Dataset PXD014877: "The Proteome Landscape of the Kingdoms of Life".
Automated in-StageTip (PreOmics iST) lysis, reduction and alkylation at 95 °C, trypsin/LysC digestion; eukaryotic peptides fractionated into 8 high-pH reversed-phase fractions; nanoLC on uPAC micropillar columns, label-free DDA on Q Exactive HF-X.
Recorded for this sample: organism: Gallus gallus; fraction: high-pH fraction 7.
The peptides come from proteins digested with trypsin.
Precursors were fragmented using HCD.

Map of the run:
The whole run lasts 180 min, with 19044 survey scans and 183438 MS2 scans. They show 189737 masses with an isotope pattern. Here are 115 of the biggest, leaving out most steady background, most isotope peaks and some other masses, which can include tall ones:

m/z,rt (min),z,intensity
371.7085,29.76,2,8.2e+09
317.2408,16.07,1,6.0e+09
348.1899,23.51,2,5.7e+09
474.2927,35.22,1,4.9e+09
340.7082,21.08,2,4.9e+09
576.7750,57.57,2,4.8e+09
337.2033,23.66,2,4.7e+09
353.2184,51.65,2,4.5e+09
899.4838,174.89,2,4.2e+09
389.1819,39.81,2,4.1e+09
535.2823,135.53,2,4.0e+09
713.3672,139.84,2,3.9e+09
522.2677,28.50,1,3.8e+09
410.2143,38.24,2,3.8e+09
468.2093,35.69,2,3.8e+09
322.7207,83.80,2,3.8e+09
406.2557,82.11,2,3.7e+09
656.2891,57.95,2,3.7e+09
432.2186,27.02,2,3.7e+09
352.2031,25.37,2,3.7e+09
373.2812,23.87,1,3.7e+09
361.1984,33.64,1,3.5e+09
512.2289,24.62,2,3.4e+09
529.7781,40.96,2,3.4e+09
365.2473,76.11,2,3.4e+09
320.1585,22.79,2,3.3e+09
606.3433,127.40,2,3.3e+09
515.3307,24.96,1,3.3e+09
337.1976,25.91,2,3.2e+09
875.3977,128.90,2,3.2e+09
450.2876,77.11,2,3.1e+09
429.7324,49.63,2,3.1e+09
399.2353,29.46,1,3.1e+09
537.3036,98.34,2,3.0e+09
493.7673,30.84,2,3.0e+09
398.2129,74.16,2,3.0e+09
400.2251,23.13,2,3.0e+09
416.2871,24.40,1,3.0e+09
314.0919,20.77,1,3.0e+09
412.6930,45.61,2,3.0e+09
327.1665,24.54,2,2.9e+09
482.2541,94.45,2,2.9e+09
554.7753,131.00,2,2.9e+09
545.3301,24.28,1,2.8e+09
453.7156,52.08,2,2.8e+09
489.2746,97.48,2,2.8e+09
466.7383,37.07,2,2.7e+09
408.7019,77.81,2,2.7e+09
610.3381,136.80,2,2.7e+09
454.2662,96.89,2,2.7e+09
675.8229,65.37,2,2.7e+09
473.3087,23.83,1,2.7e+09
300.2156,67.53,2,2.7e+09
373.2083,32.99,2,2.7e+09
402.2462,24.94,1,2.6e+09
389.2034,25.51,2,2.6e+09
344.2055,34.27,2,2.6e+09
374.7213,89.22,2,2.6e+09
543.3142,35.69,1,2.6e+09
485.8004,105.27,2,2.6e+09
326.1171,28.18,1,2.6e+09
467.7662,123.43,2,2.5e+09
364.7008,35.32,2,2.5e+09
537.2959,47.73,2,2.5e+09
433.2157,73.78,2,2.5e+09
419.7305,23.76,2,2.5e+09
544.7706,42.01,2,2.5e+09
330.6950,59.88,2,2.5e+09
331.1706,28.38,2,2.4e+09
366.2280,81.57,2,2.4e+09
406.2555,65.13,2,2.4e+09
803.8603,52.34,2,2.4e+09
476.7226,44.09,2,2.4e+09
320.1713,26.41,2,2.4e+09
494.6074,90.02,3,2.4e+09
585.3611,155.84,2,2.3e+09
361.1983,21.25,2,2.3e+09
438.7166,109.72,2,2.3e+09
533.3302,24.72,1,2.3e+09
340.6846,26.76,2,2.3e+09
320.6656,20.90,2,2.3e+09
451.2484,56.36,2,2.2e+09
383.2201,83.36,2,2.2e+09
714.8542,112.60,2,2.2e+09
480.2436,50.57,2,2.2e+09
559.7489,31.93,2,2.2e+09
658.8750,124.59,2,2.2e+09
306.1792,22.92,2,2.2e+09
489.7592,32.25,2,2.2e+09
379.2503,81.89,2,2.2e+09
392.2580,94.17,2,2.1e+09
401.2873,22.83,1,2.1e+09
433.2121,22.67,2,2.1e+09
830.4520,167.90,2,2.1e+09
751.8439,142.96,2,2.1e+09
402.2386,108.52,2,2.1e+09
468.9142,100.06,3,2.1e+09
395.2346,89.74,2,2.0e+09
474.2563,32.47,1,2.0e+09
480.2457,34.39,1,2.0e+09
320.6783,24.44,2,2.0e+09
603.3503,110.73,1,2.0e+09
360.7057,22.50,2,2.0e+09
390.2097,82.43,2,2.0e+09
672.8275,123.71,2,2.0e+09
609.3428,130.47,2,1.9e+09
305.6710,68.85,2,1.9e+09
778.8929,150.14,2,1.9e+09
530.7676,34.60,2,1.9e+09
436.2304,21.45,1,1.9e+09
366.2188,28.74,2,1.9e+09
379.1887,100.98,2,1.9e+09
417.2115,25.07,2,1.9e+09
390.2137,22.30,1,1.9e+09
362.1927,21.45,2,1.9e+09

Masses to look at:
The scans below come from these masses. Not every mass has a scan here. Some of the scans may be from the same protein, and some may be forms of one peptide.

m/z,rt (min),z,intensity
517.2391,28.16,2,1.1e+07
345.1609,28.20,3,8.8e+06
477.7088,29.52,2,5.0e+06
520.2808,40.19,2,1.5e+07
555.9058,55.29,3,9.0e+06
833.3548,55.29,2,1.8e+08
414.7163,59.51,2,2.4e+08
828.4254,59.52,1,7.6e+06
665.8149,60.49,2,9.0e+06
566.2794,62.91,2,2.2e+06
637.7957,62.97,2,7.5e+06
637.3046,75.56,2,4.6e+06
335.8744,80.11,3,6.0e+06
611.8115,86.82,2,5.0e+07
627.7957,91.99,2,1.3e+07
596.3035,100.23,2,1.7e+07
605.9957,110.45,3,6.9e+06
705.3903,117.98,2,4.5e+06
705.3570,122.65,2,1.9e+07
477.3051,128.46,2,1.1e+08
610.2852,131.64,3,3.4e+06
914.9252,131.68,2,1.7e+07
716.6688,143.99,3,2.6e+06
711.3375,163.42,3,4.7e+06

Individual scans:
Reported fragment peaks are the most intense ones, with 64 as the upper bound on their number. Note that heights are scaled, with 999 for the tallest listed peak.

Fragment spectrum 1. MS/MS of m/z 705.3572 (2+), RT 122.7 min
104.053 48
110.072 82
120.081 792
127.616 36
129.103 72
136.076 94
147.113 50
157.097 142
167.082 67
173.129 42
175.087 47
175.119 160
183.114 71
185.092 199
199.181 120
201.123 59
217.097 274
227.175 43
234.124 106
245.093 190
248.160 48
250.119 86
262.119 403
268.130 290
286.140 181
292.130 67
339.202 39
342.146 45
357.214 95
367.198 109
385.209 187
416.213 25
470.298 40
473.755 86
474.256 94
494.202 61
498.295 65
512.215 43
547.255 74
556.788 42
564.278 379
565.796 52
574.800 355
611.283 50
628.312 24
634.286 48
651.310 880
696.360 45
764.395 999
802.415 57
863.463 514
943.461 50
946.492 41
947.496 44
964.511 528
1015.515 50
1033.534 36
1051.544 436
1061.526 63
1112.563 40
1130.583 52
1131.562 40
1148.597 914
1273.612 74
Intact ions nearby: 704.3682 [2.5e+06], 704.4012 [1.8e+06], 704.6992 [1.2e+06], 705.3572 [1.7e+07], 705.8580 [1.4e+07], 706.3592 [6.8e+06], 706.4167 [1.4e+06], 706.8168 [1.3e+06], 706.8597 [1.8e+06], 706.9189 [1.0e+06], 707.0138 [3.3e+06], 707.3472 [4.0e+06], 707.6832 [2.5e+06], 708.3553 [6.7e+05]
Matched peaks: y6+ = 764.395, y10+ = 1148.597, y5+ = 651.310, imm F = 120.081, y8+ = 964.511, y7+ = 863.463, y9+ = 1051.544, b2+ = 262.119, y4+ = 564.278, y10++ = 574.800, internal-PST-H2O = 268.130, internal-PS = 185.092, b2-NH3+ = 245.093, internal-PSTV = 385.209, internal-PST = 286.140, y1+ = 175.119, internal-PS-CO = 157.097, a2+ = 234.124, imm Y = 136.076, y8-H2O++ M+1 = 474.256, y8-H2O++ = 473.755, b5+ = 547.255, internal-TV-H2O = 183.114, internal-PS-H2O = 167.082, internal-PSTVL = 498.295, internal-TV = 201.123, y10-H2O+ = 1130.583, y10-H2O++ = 565.796, y5-NH3+ = 634.286, b3-NH3+ = 342.146, y8-H2O+ M+1 = 947.496, internal-TV-CO = 173.129, y8-H2O+ = 946.492, y10-NH3+ = 1131.562, y9-H2O+ = 1033.534, b6-H2O+ = 628.312
Peptide call: FNPSTVLSPYER
Reliability: firm, 99%

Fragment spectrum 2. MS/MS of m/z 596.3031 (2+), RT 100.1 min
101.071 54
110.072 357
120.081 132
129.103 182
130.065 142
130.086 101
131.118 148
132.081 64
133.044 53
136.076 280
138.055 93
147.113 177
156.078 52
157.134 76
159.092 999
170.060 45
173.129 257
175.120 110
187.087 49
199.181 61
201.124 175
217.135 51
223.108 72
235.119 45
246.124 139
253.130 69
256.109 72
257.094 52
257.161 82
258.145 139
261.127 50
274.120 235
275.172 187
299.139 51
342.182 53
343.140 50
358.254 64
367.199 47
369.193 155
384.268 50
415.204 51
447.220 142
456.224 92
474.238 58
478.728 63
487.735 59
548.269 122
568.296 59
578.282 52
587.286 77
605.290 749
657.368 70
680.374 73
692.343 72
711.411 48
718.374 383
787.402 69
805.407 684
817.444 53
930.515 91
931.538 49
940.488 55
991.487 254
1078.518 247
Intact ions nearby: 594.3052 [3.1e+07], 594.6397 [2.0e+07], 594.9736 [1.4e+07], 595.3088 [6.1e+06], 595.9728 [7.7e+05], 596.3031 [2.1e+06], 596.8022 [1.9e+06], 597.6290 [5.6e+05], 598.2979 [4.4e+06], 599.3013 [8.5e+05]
Matched peaks: imm W = 159.092, y6+ = 605.290, y8+ = 805.407, y7+ = 718.374, a2+ = 173.129, y9+ = 991.487, y10+ = 1078.518, internal-SW = 274.120, y2+ = 275.172, y1-H2O+ = 129.103, y1+ = 147.113, b2+ = 201.124, b3-H2O+ = 369.193, y4+ = 447.220, internal-SW-CO = 246.124, y2-NH3+ = 258.145, y5+ = 548.269, y1-NH3+ = 130.086, b4-H2O+ = 456.224, y2-H2O+ = 257.161, y6-H2O+ = 587.286, internal-SW-H2O = 256.109, y8-H2O+ = 787.402, y9-NH3++ = 487.735, b4+ = 474.238, imm Q = 101.071
Peptide call: LSWSLGTGDQK
Reliability: firm, 99%

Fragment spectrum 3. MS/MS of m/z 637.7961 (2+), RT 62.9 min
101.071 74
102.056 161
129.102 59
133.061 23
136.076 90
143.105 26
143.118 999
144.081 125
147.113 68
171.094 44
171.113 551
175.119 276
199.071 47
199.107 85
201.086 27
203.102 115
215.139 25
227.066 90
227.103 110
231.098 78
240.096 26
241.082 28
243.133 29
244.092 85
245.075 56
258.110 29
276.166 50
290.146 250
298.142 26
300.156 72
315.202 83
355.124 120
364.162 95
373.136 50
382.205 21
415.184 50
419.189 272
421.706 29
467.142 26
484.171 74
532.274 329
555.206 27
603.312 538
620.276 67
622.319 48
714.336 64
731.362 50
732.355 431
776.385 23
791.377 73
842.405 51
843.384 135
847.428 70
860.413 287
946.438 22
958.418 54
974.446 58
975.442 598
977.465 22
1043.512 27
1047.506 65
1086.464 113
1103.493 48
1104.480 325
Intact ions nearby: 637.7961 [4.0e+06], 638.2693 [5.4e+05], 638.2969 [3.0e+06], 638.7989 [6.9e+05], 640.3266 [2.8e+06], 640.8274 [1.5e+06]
Matched peaks: a2+ = 143.118, y8+ = 975.442, b2+ = 171.113, y5+ = 603.312, y6+ = 732.355, y4+ = 532.274, y9+ = 1104.480, y7+ = 860.413, y1+ = 175.119, y3+ = 419.189, y2+ = 290.146, imm E = 102.056, y7-NH3+ = 843.384, internal-EDQ-H2O = 355.124, y9-H2O+ = 1086.464, internal-ED-H2O = 227.066, internal-DQ = 244.092, imm Q = 101.071, b3+ = 300.156, y6-H2O+ = 714.336, internal-ED = 245.075, y8-NH3+ = 958.418, y7-H2O+ = 842.405, b4+ = 415.184, internal-EDQ = 373.136, internal-QQ[Deamidated] = 258.110, internal-LE = 243.133, y7-H2O++ = 421.706, internal-Q[Deamidated]A = 201.086, internal-LE-CO = 215.139
Peptide call: GLEDQQ[Deamidated]ALEDR
Reliability: firm, 98%

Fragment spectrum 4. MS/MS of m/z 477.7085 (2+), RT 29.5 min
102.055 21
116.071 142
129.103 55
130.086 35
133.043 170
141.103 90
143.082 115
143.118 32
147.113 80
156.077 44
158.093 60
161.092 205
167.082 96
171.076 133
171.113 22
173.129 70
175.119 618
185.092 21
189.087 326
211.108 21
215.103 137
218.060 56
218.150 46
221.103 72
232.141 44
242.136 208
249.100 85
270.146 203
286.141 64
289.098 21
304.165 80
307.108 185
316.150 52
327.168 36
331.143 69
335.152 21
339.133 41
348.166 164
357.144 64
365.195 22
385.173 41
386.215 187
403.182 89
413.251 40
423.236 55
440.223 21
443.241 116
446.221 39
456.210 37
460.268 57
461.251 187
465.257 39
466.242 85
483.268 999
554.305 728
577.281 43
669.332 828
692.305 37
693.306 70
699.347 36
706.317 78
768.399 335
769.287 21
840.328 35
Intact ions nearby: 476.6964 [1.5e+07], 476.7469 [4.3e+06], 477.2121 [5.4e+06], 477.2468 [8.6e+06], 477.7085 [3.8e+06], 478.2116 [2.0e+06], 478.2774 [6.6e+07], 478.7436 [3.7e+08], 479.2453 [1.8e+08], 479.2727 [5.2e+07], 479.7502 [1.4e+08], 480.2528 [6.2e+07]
Matched peaks: y1+ = 175.119, imm C(cam) = 133.043, b2+ = 249.100, y5+ = 706.317, a2+ = 221.103, y1-NH3+ = 158.093, y4+ = 577.281, imm E = 102.055, y2+ = 335.152
Peptide call: [Gln->pyro-Glu]-QHEEIC[Carbamidomethyl]R
Reliability: tentative, 45%

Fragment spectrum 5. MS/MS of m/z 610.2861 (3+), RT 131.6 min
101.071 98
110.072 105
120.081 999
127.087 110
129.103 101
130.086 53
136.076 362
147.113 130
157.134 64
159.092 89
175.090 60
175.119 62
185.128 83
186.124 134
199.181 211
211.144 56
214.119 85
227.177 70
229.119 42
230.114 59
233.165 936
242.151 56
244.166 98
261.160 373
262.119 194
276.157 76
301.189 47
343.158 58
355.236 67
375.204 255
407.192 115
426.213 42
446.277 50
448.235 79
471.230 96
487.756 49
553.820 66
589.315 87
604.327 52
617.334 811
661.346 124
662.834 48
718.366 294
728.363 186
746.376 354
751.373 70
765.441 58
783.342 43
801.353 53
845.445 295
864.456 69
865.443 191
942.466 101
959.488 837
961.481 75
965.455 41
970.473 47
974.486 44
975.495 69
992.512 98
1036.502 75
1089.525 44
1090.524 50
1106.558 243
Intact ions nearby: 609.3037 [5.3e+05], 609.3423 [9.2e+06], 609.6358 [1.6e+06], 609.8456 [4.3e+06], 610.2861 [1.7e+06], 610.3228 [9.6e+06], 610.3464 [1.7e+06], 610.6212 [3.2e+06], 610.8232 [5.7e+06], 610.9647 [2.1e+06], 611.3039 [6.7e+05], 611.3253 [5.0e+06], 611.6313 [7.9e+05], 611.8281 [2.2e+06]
Matched peaks: imm F = 120.081, imm Y = 136.076, y7+ = 718.366, internal-FGG = 262.119, y8+ = 865.443, y6+ = 661.346, a1+ = 101.071, imm W = 159.092, internal-GGV = 214.119, y3+ = 448.235, y1+ = 175.119, b7+ = 801.353, y5+ = 604.327, b7-H2O+ = 783.342
Peptide call: QAWTEQGYFGGGVLC[Carbamidomethyl]R
Reliability: good, 90%

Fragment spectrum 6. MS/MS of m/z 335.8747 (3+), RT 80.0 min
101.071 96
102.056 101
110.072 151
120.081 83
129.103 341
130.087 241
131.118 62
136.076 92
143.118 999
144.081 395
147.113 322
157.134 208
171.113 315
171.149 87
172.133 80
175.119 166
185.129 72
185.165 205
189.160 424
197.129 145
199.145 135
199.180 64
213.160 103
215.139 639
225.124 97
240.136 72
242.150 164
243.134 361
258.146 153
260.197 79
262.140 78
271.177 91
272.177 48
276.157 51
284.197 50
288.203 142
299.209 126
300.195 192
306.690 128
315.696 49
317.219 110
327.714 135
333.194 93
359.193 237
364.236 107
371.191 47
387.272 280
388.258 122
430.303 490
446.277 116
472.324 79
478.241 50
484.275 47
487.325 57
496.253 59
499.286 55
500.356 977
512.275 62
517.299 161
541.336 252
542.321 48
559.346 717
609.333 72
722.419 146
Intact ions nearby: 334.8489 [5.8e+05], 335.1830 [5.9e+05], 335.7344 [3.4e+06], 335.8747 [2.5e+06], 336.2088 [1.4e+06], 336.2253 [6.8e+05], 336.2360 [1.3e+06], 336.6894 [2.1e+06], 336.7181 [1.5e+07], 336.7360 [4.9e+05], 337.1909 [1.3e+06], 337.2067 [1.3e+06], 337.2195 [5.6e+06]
Matched peaks: y1-H2O+ = 129.103, y1+ = 147.113, y1-NH3+ = 130.087, y3+ = 359.193, a2+ = 157.134, imm H = 110.072, y6+ = 722.419, y2+ = 262.140, y5+ = 609.333, b2+ = 185.129, y4+ = 496.253, y4-H2O+ = 478.241, b3+ = 284.197
Peptide call: LAVLLHPDK
Reliability: good, 90%

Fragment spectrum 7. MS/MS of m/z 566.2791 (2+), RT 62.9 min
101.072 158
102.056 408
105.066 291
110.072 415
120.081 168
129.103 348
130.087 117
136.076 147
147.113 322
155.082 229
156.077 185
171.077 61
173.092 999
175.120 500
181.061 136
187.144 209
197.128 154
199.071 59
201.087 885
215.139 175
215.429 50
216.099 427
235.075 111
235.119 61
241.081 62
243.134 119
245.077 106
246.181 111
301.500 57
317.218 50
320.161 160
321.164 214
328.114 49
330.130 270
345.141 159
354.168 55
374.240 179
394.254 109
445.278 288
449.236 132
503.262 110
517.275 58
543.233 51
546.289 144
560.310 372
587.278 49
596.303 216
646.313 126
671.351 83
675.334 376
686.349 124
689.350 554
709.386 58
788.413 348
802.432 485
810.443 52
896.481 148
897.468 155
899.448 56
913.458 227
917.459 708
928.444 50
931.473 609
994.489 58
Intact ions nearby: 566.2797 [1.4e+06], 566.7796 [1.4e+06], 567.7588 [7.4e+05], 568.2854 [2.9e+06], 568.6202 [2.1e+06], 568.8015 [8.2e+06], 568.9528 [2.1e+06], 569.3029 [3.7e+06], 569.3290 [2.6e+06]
Matched peaks: a2+ = 173.092, b2+ = 201.087, y9+ = 931.473, y7+ = 689.350, y8+ = 802.432, imm E = 102.056, y6+ = 560.310, y1-H2O+ = 129.103, y1+ = 147.113, y5+ = 445.278, b3+ = 330.130, y9-H2O+ = 913.458, y4+ = 374.240, y1-NH3+ = 130.087, y3+ = 317.218
Peptide call: AEELEDAGGLK
Reliability: firm, 99%

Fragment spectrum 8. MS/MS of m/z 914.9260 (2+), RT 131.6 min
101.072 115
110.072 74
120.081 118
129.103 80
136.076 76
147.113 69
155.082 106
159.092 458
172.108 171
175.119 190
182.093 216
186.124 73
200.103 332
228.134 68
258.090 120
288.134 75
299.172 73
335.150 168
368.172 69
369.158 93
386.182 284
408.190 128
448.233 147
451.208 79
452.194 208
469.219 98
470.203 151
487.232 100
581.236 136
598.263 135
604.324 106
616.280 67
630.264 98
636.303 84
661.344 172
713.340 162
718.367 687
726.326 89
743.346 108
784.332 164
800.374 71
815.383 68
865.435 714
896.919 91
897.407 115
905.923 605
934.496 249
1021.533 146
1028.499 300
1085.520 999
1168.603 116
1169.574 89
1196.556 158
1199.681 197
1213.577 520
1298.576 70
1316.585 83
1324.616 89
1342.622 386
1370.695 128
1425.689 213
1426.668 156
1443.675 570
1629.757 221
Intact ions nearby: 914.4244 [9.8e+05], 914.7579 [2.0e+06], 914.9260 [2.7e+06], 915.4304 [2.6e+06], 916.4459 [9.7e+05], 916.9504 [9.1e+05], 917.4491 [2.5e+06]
The same neutral mass as scan 5, at another charge and at about the same time. The peaks in common include that scan's y1+, y3+, y5+, y6+, y7+ and y8+.
Matched peaks: y10+ = 1085.520, y8+ = 865.435, y7+ = 718.367, precursor-H2O++ = 905.923, y13+ = 1443.675, y11+ = 1213.577, imm W = 159.092, y12+ = 1342.622, b2+ = 200.103, y9+ = 1028.499, b3+ = 386.182, y14+ = 1629.757, b2-H2O+ = 182.093, y1+ = 175.119, y6+ = 661.344, a2+ = 172.108, y2+ = 335.150, b7-NH3+ = 784.332, y13-H2O++ = 713.340, y11-NH3+ = 1196.556, b4-NH3+ = 470.203, y3+ = 448.233, b5-H2O+ = 598.263, imm F = 120.081, a1+ = 101.072, y5+ = 604.324, b4+ = 487.232, b4-H2O+ = 469.219, b3-NH3+ = 369.158, y12-H2O+ = 1324.616, b6-H2O+ = 726.326, imm Y = 136.076, internal-WT = 288.134, b3-H2O+ = 368.172, y14++ = 815.383
Peptide call: QAWTEQGYFGGGVLC[Carbamidomethyl]R
Reliability: firm, 99%

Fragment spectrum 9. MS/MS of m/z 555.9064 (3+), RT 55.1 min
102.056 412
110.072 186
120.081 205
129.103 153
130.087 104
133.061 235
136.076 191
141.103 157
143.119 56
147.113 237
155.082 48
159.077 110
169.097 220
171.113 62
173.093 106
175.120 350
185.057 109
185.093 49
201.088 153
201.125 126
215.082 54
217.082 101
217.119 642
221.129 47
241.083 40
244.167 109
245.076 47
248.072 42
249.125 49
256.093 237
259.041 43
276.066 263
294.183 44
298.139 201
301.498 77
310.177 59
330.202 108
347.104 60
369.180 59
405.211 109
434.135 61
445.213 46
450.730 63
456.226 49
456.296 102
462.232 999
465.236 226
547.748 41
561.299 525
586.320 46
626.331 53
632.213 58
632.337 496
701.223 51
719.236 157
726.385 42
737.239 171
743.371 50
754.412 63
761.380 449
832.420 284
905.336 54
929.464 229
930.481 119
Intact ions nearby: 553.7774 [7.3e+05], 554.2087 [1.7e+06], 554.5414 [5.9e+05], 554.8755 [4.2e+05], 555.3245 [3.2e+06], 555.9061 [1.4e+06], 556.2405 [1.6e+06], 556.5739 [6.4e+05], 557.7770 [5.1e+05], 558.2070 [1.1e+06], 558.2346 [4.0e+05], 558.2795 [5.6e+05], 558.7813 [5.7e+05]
Matched peaks: y4+ = 462.232, y5+ = 561.299, y6+ = 632.337, y7+ = 761.380, imm E = 102.056, y1+ = 175.120, y8+ = 832.420, b2+ = 276.066, y9+ = 929.464, y9++ = 465.236, internal-PA = 169.097, internal-PAE = 298.139, b7+ = 737.239, b7-H2O+ = 719.236, internal-PA-CO = 141.103, internal-AE = 201.088, internal-AS = 159.077, y3+ = 405.211, internal-AE-CO = 173.093, internal-SE = 217.082, internal-AV = 171.113, b4+ = 434.135, b3+ = 347.104, internal-PAEA = 369.180, internal-AV-CO = 143.119, b9+ = 905.336, y7-H2O+ = 743.371, internal-SP = 185.093, a2+ = 248.072
Peptide call: DC[Carbamidomethyl]ASSESPAEAVGTER
Reliability: firm, 99%

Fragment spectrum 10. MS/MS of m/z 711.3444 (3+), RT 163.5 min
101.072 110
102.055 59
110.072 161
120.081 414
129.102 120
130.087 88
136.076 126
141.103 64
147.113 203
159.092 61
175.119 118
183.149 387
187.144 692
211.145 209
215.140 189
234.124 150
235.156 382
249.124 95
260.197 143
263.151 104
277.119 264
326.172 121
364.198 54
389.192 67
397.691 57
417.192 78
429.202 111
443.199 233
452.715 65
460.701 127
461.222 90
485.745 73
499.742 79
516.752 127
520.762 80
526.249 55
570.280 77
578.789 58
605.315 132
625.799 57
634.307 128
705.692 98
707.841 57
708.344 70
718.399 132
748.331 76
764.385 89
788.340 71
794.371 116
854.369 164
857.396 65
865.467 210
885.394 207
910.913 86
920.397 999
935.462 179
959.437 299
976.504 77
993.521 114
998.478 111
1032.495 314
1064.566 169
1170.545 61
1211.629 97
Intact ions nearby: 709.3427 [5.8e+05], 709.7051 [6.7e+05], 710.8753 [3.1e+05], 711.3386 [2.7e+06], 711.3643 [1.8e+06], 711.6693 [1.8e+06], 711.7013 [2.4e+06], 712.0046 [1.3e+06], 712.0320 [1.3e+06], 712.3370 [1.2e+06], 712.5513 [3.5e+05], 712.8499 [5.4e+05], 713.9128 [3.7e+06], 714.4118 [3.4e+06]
Matched peaks: y7+ = 920.397, a2+ = 187.144, y15++ = 959.437, b2+ = 215.140, y13++ = 854.369, imm H = 110.072, y7++ = 460.701, imm Y = 136.076, internal-PID = 326.172, y1+ = 175.119, y14++ = 910.913, internal-PIDVYC[Carbamidomethyl] = 748.331, y12-NH3++ = 788.340, y9+ = 1170.545, imm E = 102.055
Peptide call: TLPIDVYC[Carbamidomethyl]HIPIMC[Carbamidomethyl]EDR
Reliability: fair, 80%

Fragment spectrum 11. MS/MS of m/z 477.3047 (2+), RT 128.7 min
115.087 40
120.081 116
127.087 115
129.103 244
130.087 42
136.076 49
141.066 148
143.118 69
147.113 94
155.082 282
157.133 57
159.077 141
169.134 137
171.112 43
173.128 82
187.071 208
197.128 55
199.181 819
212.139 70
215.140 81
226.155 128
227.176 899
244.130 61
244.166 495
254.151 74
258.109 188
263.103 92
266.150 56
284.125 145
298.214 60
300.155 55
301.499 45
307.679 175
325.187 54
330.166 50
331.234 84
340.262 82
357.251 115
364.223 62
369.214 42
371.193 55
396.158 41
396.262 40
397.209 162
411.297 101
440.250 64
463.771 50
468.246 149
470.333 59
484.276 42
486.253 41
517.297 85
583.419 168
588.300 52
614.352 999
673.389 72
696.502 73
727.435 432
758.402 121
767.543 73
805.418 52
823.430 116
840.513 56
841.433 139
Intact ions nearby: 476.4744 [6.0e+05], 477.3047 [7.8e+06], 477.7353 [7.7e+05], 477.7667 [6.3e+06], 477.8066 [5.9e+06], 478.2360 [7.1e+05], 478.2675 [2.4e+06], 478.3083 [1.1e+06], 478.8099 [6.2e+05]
Matched peaks: b2+ = 227.176, a2+ = 199.181, y2+ = 244.166, y6+ = 727.435, y1-H2O+ = 129.103, y2-H2O+ = 226.155, y3+ = 357.251, y1+ = 147.113, y6++ = 364.223, b3+ = 298.214, y4+ = 470.333, y7+ = 840.513, internal-LAE[Carbamidomethyl] = 371.193, y1-NH3+ = 130.087, b4+ = 484.276
Peptide call: LLAE[Carbamidomethyl]LIPK
Reliability: good, 90%

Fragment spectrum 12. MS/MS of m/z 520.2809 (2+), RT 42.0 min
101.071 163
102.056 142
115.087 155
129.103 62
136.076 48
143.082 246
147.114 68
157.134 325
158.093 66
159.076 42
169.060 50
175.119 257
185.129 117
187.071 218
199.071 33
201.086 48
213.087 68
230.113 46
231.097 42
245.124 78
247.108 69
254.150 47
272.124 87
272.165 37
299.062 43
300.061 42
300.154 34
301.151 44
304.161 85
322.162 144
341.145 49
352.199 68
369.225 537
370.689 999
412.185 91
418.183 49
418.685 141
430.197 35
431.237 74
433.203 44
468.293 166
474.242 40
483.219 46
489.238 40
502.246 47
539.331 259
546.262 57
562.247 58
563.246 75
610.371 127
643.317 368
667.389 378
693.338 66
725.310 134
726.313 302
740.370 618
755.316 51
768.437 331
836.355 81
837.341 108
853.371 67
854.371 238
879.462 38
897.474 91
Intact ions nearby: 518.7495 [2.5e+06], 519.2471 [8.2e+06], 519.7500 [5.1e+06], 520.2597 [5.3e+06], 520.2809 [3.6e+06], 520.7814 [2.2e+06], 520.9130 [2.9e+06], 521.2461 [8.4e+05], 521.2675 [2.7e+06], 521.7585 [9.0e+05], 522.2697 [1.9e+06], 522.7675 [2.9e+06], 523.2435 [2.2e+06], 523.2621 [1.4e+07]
Matched peaks: y3+ = 369.225, y7+ = 667.389, y8+ = 768.437, y5+ = 539.331, y1+ = 175.119, b2+ = 143.082, y4+ = 468.293, a2+ = 115.087, imm E = 102.056, y6+ = 610.371, y9+ = 897.474, b5-H2O+ = 412.185, b3+ = 272.124, y3-NH3+ = 352.199, y1-NH3+ = 158.093, internal-TGA = 230.113, b6-H2O+ = 483.219, internal-TGAA = 301.151, y9-H2O+ = 879.462, b5+ = 430.197
Peptide call: AAETGAAVPPR
Reliability: firm, 99%

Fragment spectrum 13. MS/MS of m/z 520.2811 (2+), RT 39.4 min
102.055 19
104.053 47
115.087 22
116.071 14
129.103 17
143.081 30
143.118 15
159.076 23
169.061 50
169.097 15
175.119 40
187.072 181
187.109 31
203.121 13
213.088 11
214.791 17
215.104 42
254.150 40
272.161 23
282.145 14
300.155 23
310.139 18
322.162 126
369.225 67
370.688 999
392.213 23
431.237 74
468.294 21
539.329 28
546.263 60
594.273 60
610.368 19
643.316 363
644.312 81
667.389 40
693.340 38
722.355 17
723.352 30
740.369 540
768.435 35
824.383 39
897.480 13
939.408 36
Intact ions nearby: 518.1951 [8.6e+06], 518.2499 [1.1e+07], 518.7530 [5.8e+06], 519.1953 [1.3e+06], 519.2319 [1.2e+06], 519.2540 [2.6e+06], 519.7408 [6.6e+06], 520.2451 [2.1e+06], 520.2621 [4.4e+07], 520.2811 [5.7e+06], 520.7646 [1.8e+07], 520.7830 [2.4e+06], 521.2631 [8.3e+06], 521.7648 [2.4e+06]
The same precursor as scan 12, but 3 min earlier. Recurring here: scan 12's y1+, y3+, y4+, y5+, y6+, y7+, y8+ and y9+.
Matched peaks: y3+ = 369.225, y7+ = 667.389, y1+ = 175.119, y8+ = 768.435, b2+ = 143.081, y5+ = 539.329, a2+ = 115.087, y4+ = 468.294, y6+ = 610.368, imm E = 102.055, y9+ = 897.480
Peptide call: AAETGAAVPPR
Reliability: good, 90%
Probably mixed in: EGIPPDQQR [z=2] - b2+ = 187.072, b3+ = 300.155, y3+ = 431.237, y4+ = 546.263, y5+ = 643.316, y6+ = 740.369

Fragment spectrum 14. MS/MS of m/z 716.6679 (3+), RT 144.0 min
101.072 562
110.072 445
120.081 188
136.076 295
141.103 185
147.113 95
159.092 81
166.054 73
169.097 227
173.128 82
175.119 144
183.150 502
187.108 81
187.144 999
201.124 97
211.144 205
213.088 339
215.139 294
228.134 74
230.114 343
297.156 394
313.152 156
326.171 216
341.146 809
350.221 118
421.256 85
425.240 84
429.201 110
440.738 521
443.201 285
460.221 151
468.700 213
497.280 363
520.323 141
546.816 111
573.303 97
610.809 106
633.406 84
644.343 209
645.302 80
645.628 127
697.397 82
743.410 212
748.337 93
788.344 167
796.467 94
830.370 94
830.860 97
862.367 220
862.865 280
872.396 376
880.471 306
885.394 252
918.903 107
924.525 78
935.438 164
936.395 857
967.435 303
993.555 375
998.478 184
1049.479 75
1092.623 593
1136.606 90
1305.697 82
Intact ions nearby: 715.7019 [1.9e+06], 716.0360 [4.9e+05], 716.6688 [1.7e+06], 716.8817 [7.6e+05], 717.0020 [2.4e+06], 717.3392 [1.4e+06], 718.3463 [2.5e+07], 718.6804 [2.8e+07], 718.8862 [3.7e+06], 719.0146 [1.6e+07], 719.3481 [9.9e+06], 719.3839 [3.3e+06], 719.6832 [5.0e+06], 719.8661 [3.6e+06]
Matched peaks: a2+ = 187.144, y7+ = 936.395, imm H = 110.072, y7-CH4SO+ = 872.396, y15++ = 967.435, imm Y = 136.076, b2+ = 215.139, y13++ M+1 = 862.865, y13++ = 862.367, internal-PID = 326.171, y7++ = 468.700, y15-CH4SO++ = 935.438, y1+ = 175.119, y14++ = 918.903, y13-CH4SO++ = 830.370, internal-PIDVYC[Carbamidomethyl] = 748.337, internal-PIDV = 425.240, y8+ = 1049.479
Peptide call: TLPIDVYC[Carbamidomethyl]HIPIM[Oxidation]C[Carbamidomethyl]EDR
Reliability: fair, 80%

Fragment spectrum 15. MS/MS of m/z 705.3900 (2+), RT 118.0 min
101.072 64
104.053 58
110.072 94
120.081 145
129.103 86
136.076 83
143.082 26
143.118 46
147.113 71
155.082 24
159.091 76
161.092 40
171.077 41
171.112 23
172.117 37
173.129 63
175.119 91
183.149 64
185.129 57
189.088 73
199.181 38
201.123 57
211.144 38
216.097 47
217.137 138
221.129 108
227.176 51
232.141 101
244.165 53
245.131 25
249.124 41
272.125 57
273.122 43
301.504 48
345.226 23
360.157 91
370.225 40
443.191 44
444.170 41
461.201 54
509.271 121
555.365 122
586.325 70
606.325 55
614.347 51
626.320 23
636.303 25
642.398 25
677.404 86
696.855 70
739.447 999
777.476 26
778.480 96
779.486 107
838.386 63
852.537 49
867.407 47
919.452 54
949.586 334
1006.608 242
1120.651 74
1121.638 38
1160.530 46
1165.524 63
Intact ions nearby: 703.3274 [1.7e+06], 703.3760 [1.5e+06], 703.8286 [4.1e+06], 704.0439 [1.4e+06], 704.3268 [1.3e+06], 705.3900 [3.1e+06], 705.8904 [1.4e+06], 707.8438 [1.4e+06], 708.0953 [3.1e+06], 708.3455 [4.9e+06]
Matched peaks: y7+ = 739.447, y9+ = 949.586, y10+ = 1006.608, y5+ = 555.365, y2+ = 232.141, y1+ = 175.119, y11+ = 1120.651, b2+ = 189.088, internal-PL-CO = 183.149, b3-H2O+ = 272.125, b5+ = 461.201, internal-LL = 227.176, y8+ = 852.537, internal-TN = 216.097, internal-LG-CO = 143.118, b5-H2O+ = 443.191, internal-TNG = 273.122, b2-H2O+ = 171.077, b5-NH3+ = 444.170, y7++ = 370.225, a2+ = 161.092, internal-PL = 211.144, internal-LL-CO = 199.181, y6+ = 642.398, internal-GP = 155.082, y3+ = 345.226, internal-LG = 171.112
Peptide call: TSTNGPLPSPLLGR
Reliability: firm, 99%

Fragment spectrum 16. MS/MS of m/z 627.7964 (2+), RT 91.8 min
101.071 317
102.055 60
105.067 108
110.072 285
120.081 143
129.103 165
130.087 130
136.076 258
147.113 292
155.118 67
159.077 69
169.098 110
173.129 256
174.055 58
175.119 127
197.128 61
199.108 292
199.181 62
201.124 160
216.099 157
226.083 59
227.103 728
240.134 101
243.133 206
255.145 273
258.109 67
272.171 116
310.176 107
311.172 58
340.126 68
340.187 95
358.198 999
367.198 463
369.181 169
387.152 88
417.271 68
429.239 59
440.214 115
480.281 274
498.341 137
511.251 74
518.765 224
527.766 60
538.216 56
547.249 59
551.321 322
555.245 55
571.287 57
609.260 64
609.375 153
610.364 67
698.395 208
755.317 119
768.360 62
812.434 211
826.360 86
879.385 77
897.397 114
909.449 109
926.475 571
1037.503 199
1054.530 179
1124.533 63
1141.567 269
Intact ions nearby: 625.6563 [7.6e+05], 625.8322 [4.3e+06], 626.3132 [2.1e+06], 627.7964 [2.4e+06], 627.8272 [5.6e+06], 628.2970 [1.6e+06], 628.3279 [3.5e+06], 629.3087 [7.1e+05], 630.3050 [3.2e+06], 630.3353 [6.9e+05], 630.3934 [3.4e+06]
Matched peaks: y3+ = 358.198, a1+ = 101.071, y2-H2O+ = 243.133, b7+ = 755.317, internal-PAAEA = 440.214, b9+ = 897.397, internal-PAA = 240.134, y3-H2O+ = 340.187, b3+ = 387.152, b8+ = 826.360, b9-H2O+ = 879.385, internal-PAAEAA = 511.251, b2+ = 258.109, imm E = 102.055, y4+ = 429.239, b5-NH3+ = 538.216, b5+ = 555.245
Peptide call: QEEPAAEAAPEL
Reliability: firm, 99%

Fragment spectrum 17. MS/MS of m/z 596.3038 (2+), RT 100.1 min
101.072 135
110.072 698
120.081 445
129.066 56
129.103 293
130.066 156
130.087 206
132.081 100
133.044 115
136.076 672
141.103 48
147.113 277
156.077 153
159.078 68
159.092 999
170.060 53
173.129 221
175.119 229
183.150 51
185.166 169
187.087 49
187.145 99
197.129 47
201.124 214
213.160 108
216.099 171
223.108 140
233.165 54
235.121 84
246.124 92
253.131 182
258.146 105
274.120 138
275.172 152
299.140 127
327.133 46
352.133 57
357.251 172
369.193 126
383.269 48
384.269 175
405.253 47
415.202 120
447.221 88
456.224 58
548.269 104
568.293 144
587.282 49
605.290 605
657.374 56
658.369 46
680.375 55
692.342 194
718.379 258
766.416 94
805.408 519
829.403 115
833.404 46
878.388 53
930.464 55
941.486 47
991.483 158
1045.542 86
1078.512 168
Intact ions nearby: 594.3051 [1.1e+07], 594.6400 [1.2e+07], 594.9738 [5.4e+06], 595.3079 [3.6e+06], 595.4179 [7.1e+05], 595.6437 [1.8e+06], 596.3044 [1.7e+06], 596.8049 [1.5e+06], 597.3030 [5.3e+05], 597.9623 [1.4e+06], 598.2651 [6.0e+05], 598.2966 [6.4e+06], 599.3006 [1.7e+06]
The same precursor as scan 2 and at about the same time. The peaks in common include scan 2's y2+, y4+, y5+, y6+, y7+, y8+, y9+ and y10+.
Matched peaks: imm W = 159.092, y6+ = 605.290, y8+ = 805.408, y1-H2O+ = 129.103, y1+ = 147.113, y7+ = 718.379, a2+ = 173.129, b2+ = 201.124, y1-NH3+ = 130.087, internal-GTG = 216.099, y10+ = 1078.512, y9+ = 991.483, y2+ = 275.172, internal-SW = 274.120, imm Q = 101.072, b3-H2O+ = 369.193, y2-NH3+ = 258.146, y5+ = 548.269, internal-SW-CO = 246.124, y4+ = 447.221, internal-GT = 159.078, b4-H2O+ = 456.224, y6-H2O+ = 587.282
Peptide call: LSWSLGTGDQK
Reliability: firm, 99%

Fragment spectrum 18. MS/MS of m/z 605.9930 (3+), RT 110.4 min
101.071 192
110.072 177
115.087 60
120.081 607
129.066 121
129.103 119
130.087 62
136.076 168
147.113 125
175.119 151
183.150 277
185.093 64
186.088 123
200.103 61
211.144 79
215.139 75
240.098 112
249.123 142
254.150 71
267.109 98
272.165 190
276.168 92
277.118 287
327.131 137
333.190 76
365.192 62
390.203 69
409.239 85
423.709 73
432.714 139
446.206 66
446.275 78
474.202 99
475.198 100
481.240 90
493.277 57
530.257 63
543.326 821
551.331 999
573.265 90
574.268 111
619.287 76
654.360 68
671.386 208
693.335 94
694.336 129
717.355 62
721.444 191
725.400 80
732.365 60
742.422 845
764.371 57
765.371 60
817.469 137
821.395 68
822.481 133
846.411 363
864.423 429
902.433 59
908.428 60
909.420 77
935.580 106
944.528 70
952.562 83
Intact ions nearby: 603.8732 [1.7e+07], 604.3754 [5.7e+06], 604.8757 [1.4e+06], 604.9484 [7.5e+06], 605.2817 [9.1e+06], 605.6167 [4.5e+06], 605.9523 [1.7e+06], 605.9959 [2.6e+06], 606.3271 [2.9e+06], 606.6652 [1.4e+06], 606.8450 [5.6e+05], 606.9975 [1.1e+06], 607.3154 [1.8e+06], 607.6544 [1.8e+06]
Matched peaks: y7+ = 742.422, y5+ = 543.326, b7+ = 864.423, b7-H2O+ = 846.411, internal-PI-CO = 183.150, y6+ = 671.386, imm Q = 101.071, y5++ = 272.165, imm H = 110.072, y1+ = 175.119, b7++ = 432.714, b2-H2O+ = 240.098, internal-EH = 267.109, b8++ = 481.240, y9+ = 952.562, y7-NH3+ = 725.400, internal-PI = 211.144, y4+ = 446.275, b5-H2O+ = 619.287, y3+ = 333.190, b7-H2O++ = 423.709, y6-NH3+ = 654.360, internal-HLN = 365.192, internal-AQ = 200.103, b6-H2O+ = 732.365, internal-LEHL = 493.277
Peptide call: EQLEHLNPIAQPLASR
Reliability: firm, 99%

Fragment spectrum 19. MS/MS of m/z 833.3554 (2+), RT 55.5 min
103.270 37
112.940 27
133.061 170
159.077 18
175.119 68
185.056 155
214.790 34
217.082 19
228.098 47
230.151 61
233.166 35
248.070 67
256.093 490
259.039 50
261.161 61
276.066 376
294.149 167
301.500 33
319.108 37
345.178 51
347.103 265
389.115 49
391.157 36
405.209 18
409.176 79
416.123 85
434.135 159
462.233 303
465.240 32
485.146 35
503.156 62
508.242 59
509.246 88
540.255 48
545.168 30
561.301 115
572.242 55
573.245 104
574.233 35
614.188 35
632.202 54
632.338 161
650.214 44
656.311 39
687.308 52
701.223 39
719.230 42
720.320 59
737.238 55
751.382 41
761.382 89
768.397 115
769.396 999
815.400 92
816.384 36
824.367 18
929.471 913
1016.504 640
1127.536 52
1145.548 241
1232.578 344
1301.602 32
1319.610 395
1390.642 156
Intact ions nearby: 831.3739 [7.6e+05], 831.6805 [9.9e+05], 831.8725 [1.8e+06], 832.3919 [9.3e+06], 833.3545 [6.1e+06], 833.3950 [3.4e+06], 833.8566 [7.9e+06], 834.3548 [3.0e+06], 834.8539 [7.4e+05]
The same neutral mass as scan 9, at another charge and at about the same time. Recurring here: that scan's y1+, y3+, y4+, y5+, y6+, y7+, y9+ and y9++.
Matched peaks: y9+ = 929.471, y10+ = 1016.504, y13+ = 1319.610, b2+ = 276.066, y12+ = 1232.578, y4+ = 462.233, b3+ = 347.103, y11+ = 1145.548, y6+ = 632.338, b4+ = 434.135, y14+ = 1390.642, y5+ = 561.301, y7+ = 761.382, b4-H2O+ = 416.123, y1+ = 175.119, a2+ = 248.070, b5-H2O+ = 503.156, b7+ = 737.238, b6-H2O+ = 632.202, y11-H2O+ = 1127.536, y14-NH3++ = 687.308, b6+ = 650.214, b7-H2O+ = 719.230, a3+ = 319.108, y13-H2O+ = 1301.602, y9++ = 465.240, internal-SE = 217.082, internal-AS = 159.077, y3+ = 405.209
Peptide call: DC[Carbamidomethyl]ASSESPAEAVGTER
Reliability: firm, 99%

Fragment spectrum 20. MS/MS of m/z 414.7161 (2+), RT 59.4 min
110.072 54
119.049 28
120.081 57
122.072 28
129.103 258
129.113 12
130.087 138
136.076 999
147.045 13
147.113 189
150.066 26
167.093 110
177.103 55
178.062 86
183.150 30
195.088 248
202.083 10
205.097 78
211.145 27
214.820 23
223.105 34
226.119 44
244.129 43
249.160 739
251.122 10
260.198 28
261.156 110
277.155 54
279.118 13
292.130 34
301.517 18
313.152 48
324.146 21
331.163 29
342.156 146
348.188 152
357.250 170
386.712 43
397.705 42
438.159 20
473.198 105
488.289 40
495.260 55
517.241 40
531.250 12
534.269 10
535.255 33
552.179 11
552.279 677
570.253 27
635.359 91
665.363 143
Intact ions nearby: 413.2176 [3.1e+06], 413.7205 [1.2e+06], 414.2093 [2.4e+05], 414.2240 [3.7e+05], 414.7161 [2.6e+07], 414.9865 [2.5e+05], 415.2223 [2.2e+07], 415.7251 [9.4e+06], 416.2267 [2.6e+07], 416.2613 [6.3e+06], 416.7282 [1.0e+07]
Matched peaks: imm Y = 136.076, a2+ = 249.160, y5+ = 552.279, y1-H2O+ = 129.103, y1+ = 147.113, y3+ = 348.188, y6+ = 665.363, y1-NH3+ = 130.087, y2+ = 261.156, internal-GF = 205.097, imm F = 120.081, internal-GF-CO = 177.103, y4+ = 495.260, b2+ = 277.155, y2-NH3+ = 244.129, internal-GFS = 292.130, y5-NH3+ = 535.255, y3-NH3+ = 331.163, internal-SN = 202.083, y5-H2O+ = 534.269
Peptide call: YIGFSNK
Reliability: firm, 99%

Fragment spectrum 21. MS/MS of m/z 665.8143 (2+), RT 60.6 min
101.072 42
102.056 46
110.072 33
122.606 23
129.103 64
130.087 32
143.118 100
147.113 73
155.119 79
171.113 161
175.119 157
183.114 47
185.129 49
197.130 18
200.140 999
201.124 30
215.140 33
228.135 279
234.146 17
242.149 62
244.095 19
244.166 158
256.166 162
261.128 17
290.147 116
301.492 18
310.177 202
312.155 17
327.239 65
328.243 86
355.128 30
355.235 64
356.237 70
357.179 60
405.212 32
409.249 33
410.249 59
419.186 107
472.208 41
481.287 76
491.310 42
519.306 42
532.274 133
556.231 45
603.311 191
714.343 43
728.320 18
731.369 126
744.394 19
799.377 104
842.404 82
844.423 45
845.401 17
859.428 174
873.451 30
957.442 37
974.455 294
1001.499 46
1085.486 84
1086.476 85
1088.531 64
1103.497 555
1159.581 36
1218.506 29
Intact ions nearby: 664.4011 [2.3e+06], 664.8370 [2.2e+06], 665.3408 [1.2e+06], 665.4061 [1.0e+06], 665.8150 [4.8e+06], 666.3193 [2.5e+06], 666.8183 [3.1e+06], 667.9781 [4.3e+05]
Relative to scan 3, the neutral mass is about 56.04 Da heavier. Recurring here: scan 3's y1+, y2+, y3+, y4+ and y5+.
Matched peaks: a2+ = 200.140, y9+ = 1103.497, y8+ = 974.455, b2+ = 228.135, y5+ = 603.311, y7+ = 859.428, y1+ = 175.119, y4+ = 532.274, y6+ = 731.369, y2+ = 290.147, y3+ = 419.186, y9-NH3+ = 1086.476, y9-H2O+ = 1085.486, y7-NH3+ = 842.404, b3+ = 357.179, internal-AL = 185.129, imm E = 102.056, y6-NH3+ = 714.343, imm Q = 101.072, b4+ = 472.208, internal-DQ = 244.095, b6+ = 728.320
Peptide call: [Carbamidomethyl]-GLEDQQALEDR
Reliability: fair, 65%

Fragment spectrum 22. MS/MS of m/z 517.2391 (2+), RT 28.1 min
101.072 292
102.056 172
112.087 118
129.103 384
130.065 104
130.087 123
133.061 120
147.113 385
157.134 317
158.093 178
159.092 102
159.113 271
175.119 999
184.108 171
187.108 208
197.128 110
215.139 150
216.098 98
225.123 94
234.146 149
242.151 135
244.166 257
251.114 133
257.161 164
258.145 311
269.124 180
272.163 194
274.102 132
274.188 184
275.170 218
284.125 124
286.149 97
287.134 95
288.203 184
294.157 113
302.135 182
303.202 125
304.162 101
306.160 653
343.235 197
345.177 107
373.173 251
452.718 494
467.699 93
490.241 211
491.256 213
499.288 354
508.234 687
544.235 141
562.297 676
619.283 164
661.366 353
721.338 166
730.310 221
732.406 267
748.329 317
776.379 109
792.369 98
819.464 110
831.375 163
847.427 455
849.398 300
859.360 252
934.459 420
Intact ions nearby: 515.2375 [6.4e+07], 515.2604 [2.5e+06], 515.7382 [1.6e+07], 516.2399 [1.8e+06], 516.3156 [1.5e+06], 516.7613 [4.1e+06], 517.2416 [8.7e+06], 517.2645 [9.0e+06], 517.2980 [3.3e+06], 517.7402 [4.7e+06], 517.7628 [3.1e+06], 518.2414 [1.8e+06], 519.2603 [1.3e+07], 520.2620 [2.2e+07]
Matched peaks: y1+ = 175.119, precursor-H2O++ = 508.234, y6++ = 452.718, y5+ = 748.329, b6+ = 859.360, b5+ = 730.310, y3+ = 490.241, b2-NH3+ = 269.124, y1-NH3+ = 158.093, a1+ = 102.056, y4+ = 619.283, b4+ = 544.235, imm R-NH3 = 112.087, imm W = 159.092, y2+ = 304.162, b2+ = 286.149, y2-NH3+ = 287.134
Peptide call: EREEWER
Reliability: good, 85%

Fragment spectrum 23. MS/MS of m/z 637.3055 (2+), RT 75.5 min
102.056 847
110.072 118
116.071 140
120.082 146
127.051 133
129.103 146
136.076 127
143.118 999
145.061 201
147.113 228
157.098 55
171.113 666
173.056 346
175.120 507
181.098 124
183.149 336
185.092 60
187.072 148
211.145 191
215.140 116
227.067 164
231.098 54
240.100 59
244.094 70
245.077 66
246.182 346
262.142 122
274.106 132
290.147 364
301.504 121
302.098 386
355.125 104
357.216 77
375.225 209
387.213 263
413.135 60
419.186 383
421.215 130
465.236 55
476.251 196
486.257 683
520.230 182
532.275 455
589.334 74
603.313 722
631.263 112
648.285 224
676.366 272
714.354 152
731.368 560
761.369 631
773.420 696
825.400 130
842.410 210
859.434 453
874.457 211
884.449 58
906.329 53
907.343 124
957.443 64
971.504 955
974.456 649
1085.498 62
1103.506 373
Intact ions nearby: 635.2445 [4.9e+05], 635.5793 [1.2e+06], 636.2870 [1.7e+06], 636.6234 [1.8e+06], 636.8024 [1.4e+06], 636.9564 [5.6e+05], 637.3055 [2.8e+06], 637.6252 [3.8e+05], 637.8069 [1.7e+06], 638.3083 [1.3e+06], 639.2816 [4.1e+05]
Relative to scan 3, the neutral mass is about 0.98 Da lighter. Recurring here: scan 3's b2+, y1+, y2+, y3+, y4+ and y5+. Shifted by that mass: scan 3's y6+ to 731.368, y7+ to 859.434, y8+ to 974.456, y9+ to 1103.506.
Matched peaks: a2+ = 143.118, imm E = 102.056, y5+ = 603.313, b2+ = 171.113, y8+ = 974.456, y6+ = 731.368, y1+ = 175.120, y4+ = 532.275, y7+ = 859.434, y3+ = 419.186, y9+ = 1103.506, y2+ = 290.147, y7-NH3+ = 842.410, y6-NH3+ = 714.354, y7-H2O++ = 421.215, y8-NH3+ = 957.443, y9-H2O+ = 1085.498
Peptide call: GLEDQQALEDR
Reliability: firm, 99%

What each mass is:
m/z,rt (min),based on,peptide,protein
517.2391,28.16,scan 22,EREEWER,-
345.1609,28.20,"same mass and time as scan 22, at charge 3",EREEWER,-
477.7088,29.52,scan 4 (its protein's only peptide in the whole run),[Gln->pyro-Glu]-QHEEIC[Carbamidomethyl]R (only a guess),"CDC123, if the peptide is right (rests on one peptide)"
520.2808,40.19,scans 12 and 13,AAETGAAVPPR,GIMAP8
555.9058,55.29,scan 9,DC[Carbamidomethyl]ASSESPAEAVGTER,GIMAP8
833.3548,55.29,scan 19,DC[Carbamidomethyl]ASSESPAEAVGTER,GIMAP8
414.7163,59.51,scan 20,YIGFSNK,GIMAP8
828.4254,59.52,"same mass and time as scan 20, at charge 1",YIGFSNK,GIMAP8
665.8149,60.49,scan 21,[Carbamidomethyl]-GLEDQQALEDR (uncertain),"GYF domain-containing protein (A0A8V0XAG1), if the peptide is right"
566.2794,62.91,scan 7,AEELEDAGGLK,GIMAP8
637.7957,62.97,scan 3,GLEDQQ[Deamidated]ALEDR,GYF domain-containing protein (A0A8V0XAG1)
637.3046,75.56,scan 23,GLEDQQALEDR,GYF domain-containing protein (A0A8V0XAG1)
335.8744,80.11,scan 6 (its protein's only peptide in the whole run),LAVLLHPDK,DNAJC27 (rests on one peptide)
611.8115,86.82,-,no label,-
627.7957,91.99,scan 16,QEEPAAEAAPEL,NHP2
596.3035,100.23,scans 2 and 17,LSWSLGTGDQK,TSEN54
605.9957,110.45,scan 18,EQLEHLNPIAQPLASR,NHP2
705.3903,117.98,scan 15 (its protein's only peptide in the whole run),TSTNGPLPSPLLGR,ubiquitinyl hydrolase 1 (A0A8V1ALD4) (rests on one peptide)
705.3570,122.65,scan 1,FNPSTVLSPYER,TSEN54
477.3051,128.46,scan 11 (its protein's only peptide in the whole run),LLAE[Carbamidomethyl]LIPK,aldh3b1 (rests on one peptide)
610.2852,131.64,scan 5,QAWTEQGYFGGGVLC[Carbamidomethyl]R,GYF domain-containing protein (A0A8V0XAG1)
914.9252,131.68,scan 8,QAWTEQGYFGGGVLC[Carbamidomethyl]R,GYF domain-containing protein (A0A8V0XAG1)
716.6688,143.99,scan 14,TLPIDVYC[Carbamidomethyl]HIPIM[Oxidation]C[Carbamidomethyl]EDR (uncertain),"NHP2, if the peptide is right"
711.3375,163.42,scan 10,TLPIDVYC[Carbamidomethyl]HIPIMC[Carbamidomethyl]EDR (uncertain),"NHP2, if the peptide is right"

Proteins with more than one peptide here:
- Scans 1, 2 and 17: 2 peptides of tRNA splicing endonuclease subunit 54 (TSEN54, A0A8V1AEY4). These scans cover residues 152-163 and 261-271 of its 525 residues.
- Scans 3, 5, 8 and 23: 2 peptides of GYF domain-containing protein (A0A8V0XAG1). These scans cover residues 304-314 and 384-399 of its 420 residues. Scan 21 may belong here too.
- Scans 7, 9, 12, 13, 19 and 20: 4 peptides of GTPase IMAP family member 8 (GIMAP8, A0A8V1ADB3). These scans cover residues 5-31, 450-460 and 930-936 of its 985 residues.
- Scans 16 and 18: 2 peptides of H/ACA ribonucleoprotein complex subunit 2 (NHP2, A0A8V0YDL2). These scans cover residues 6-17 and 21-36 of its 250 residues. Scans 10 and 14 may belong here too.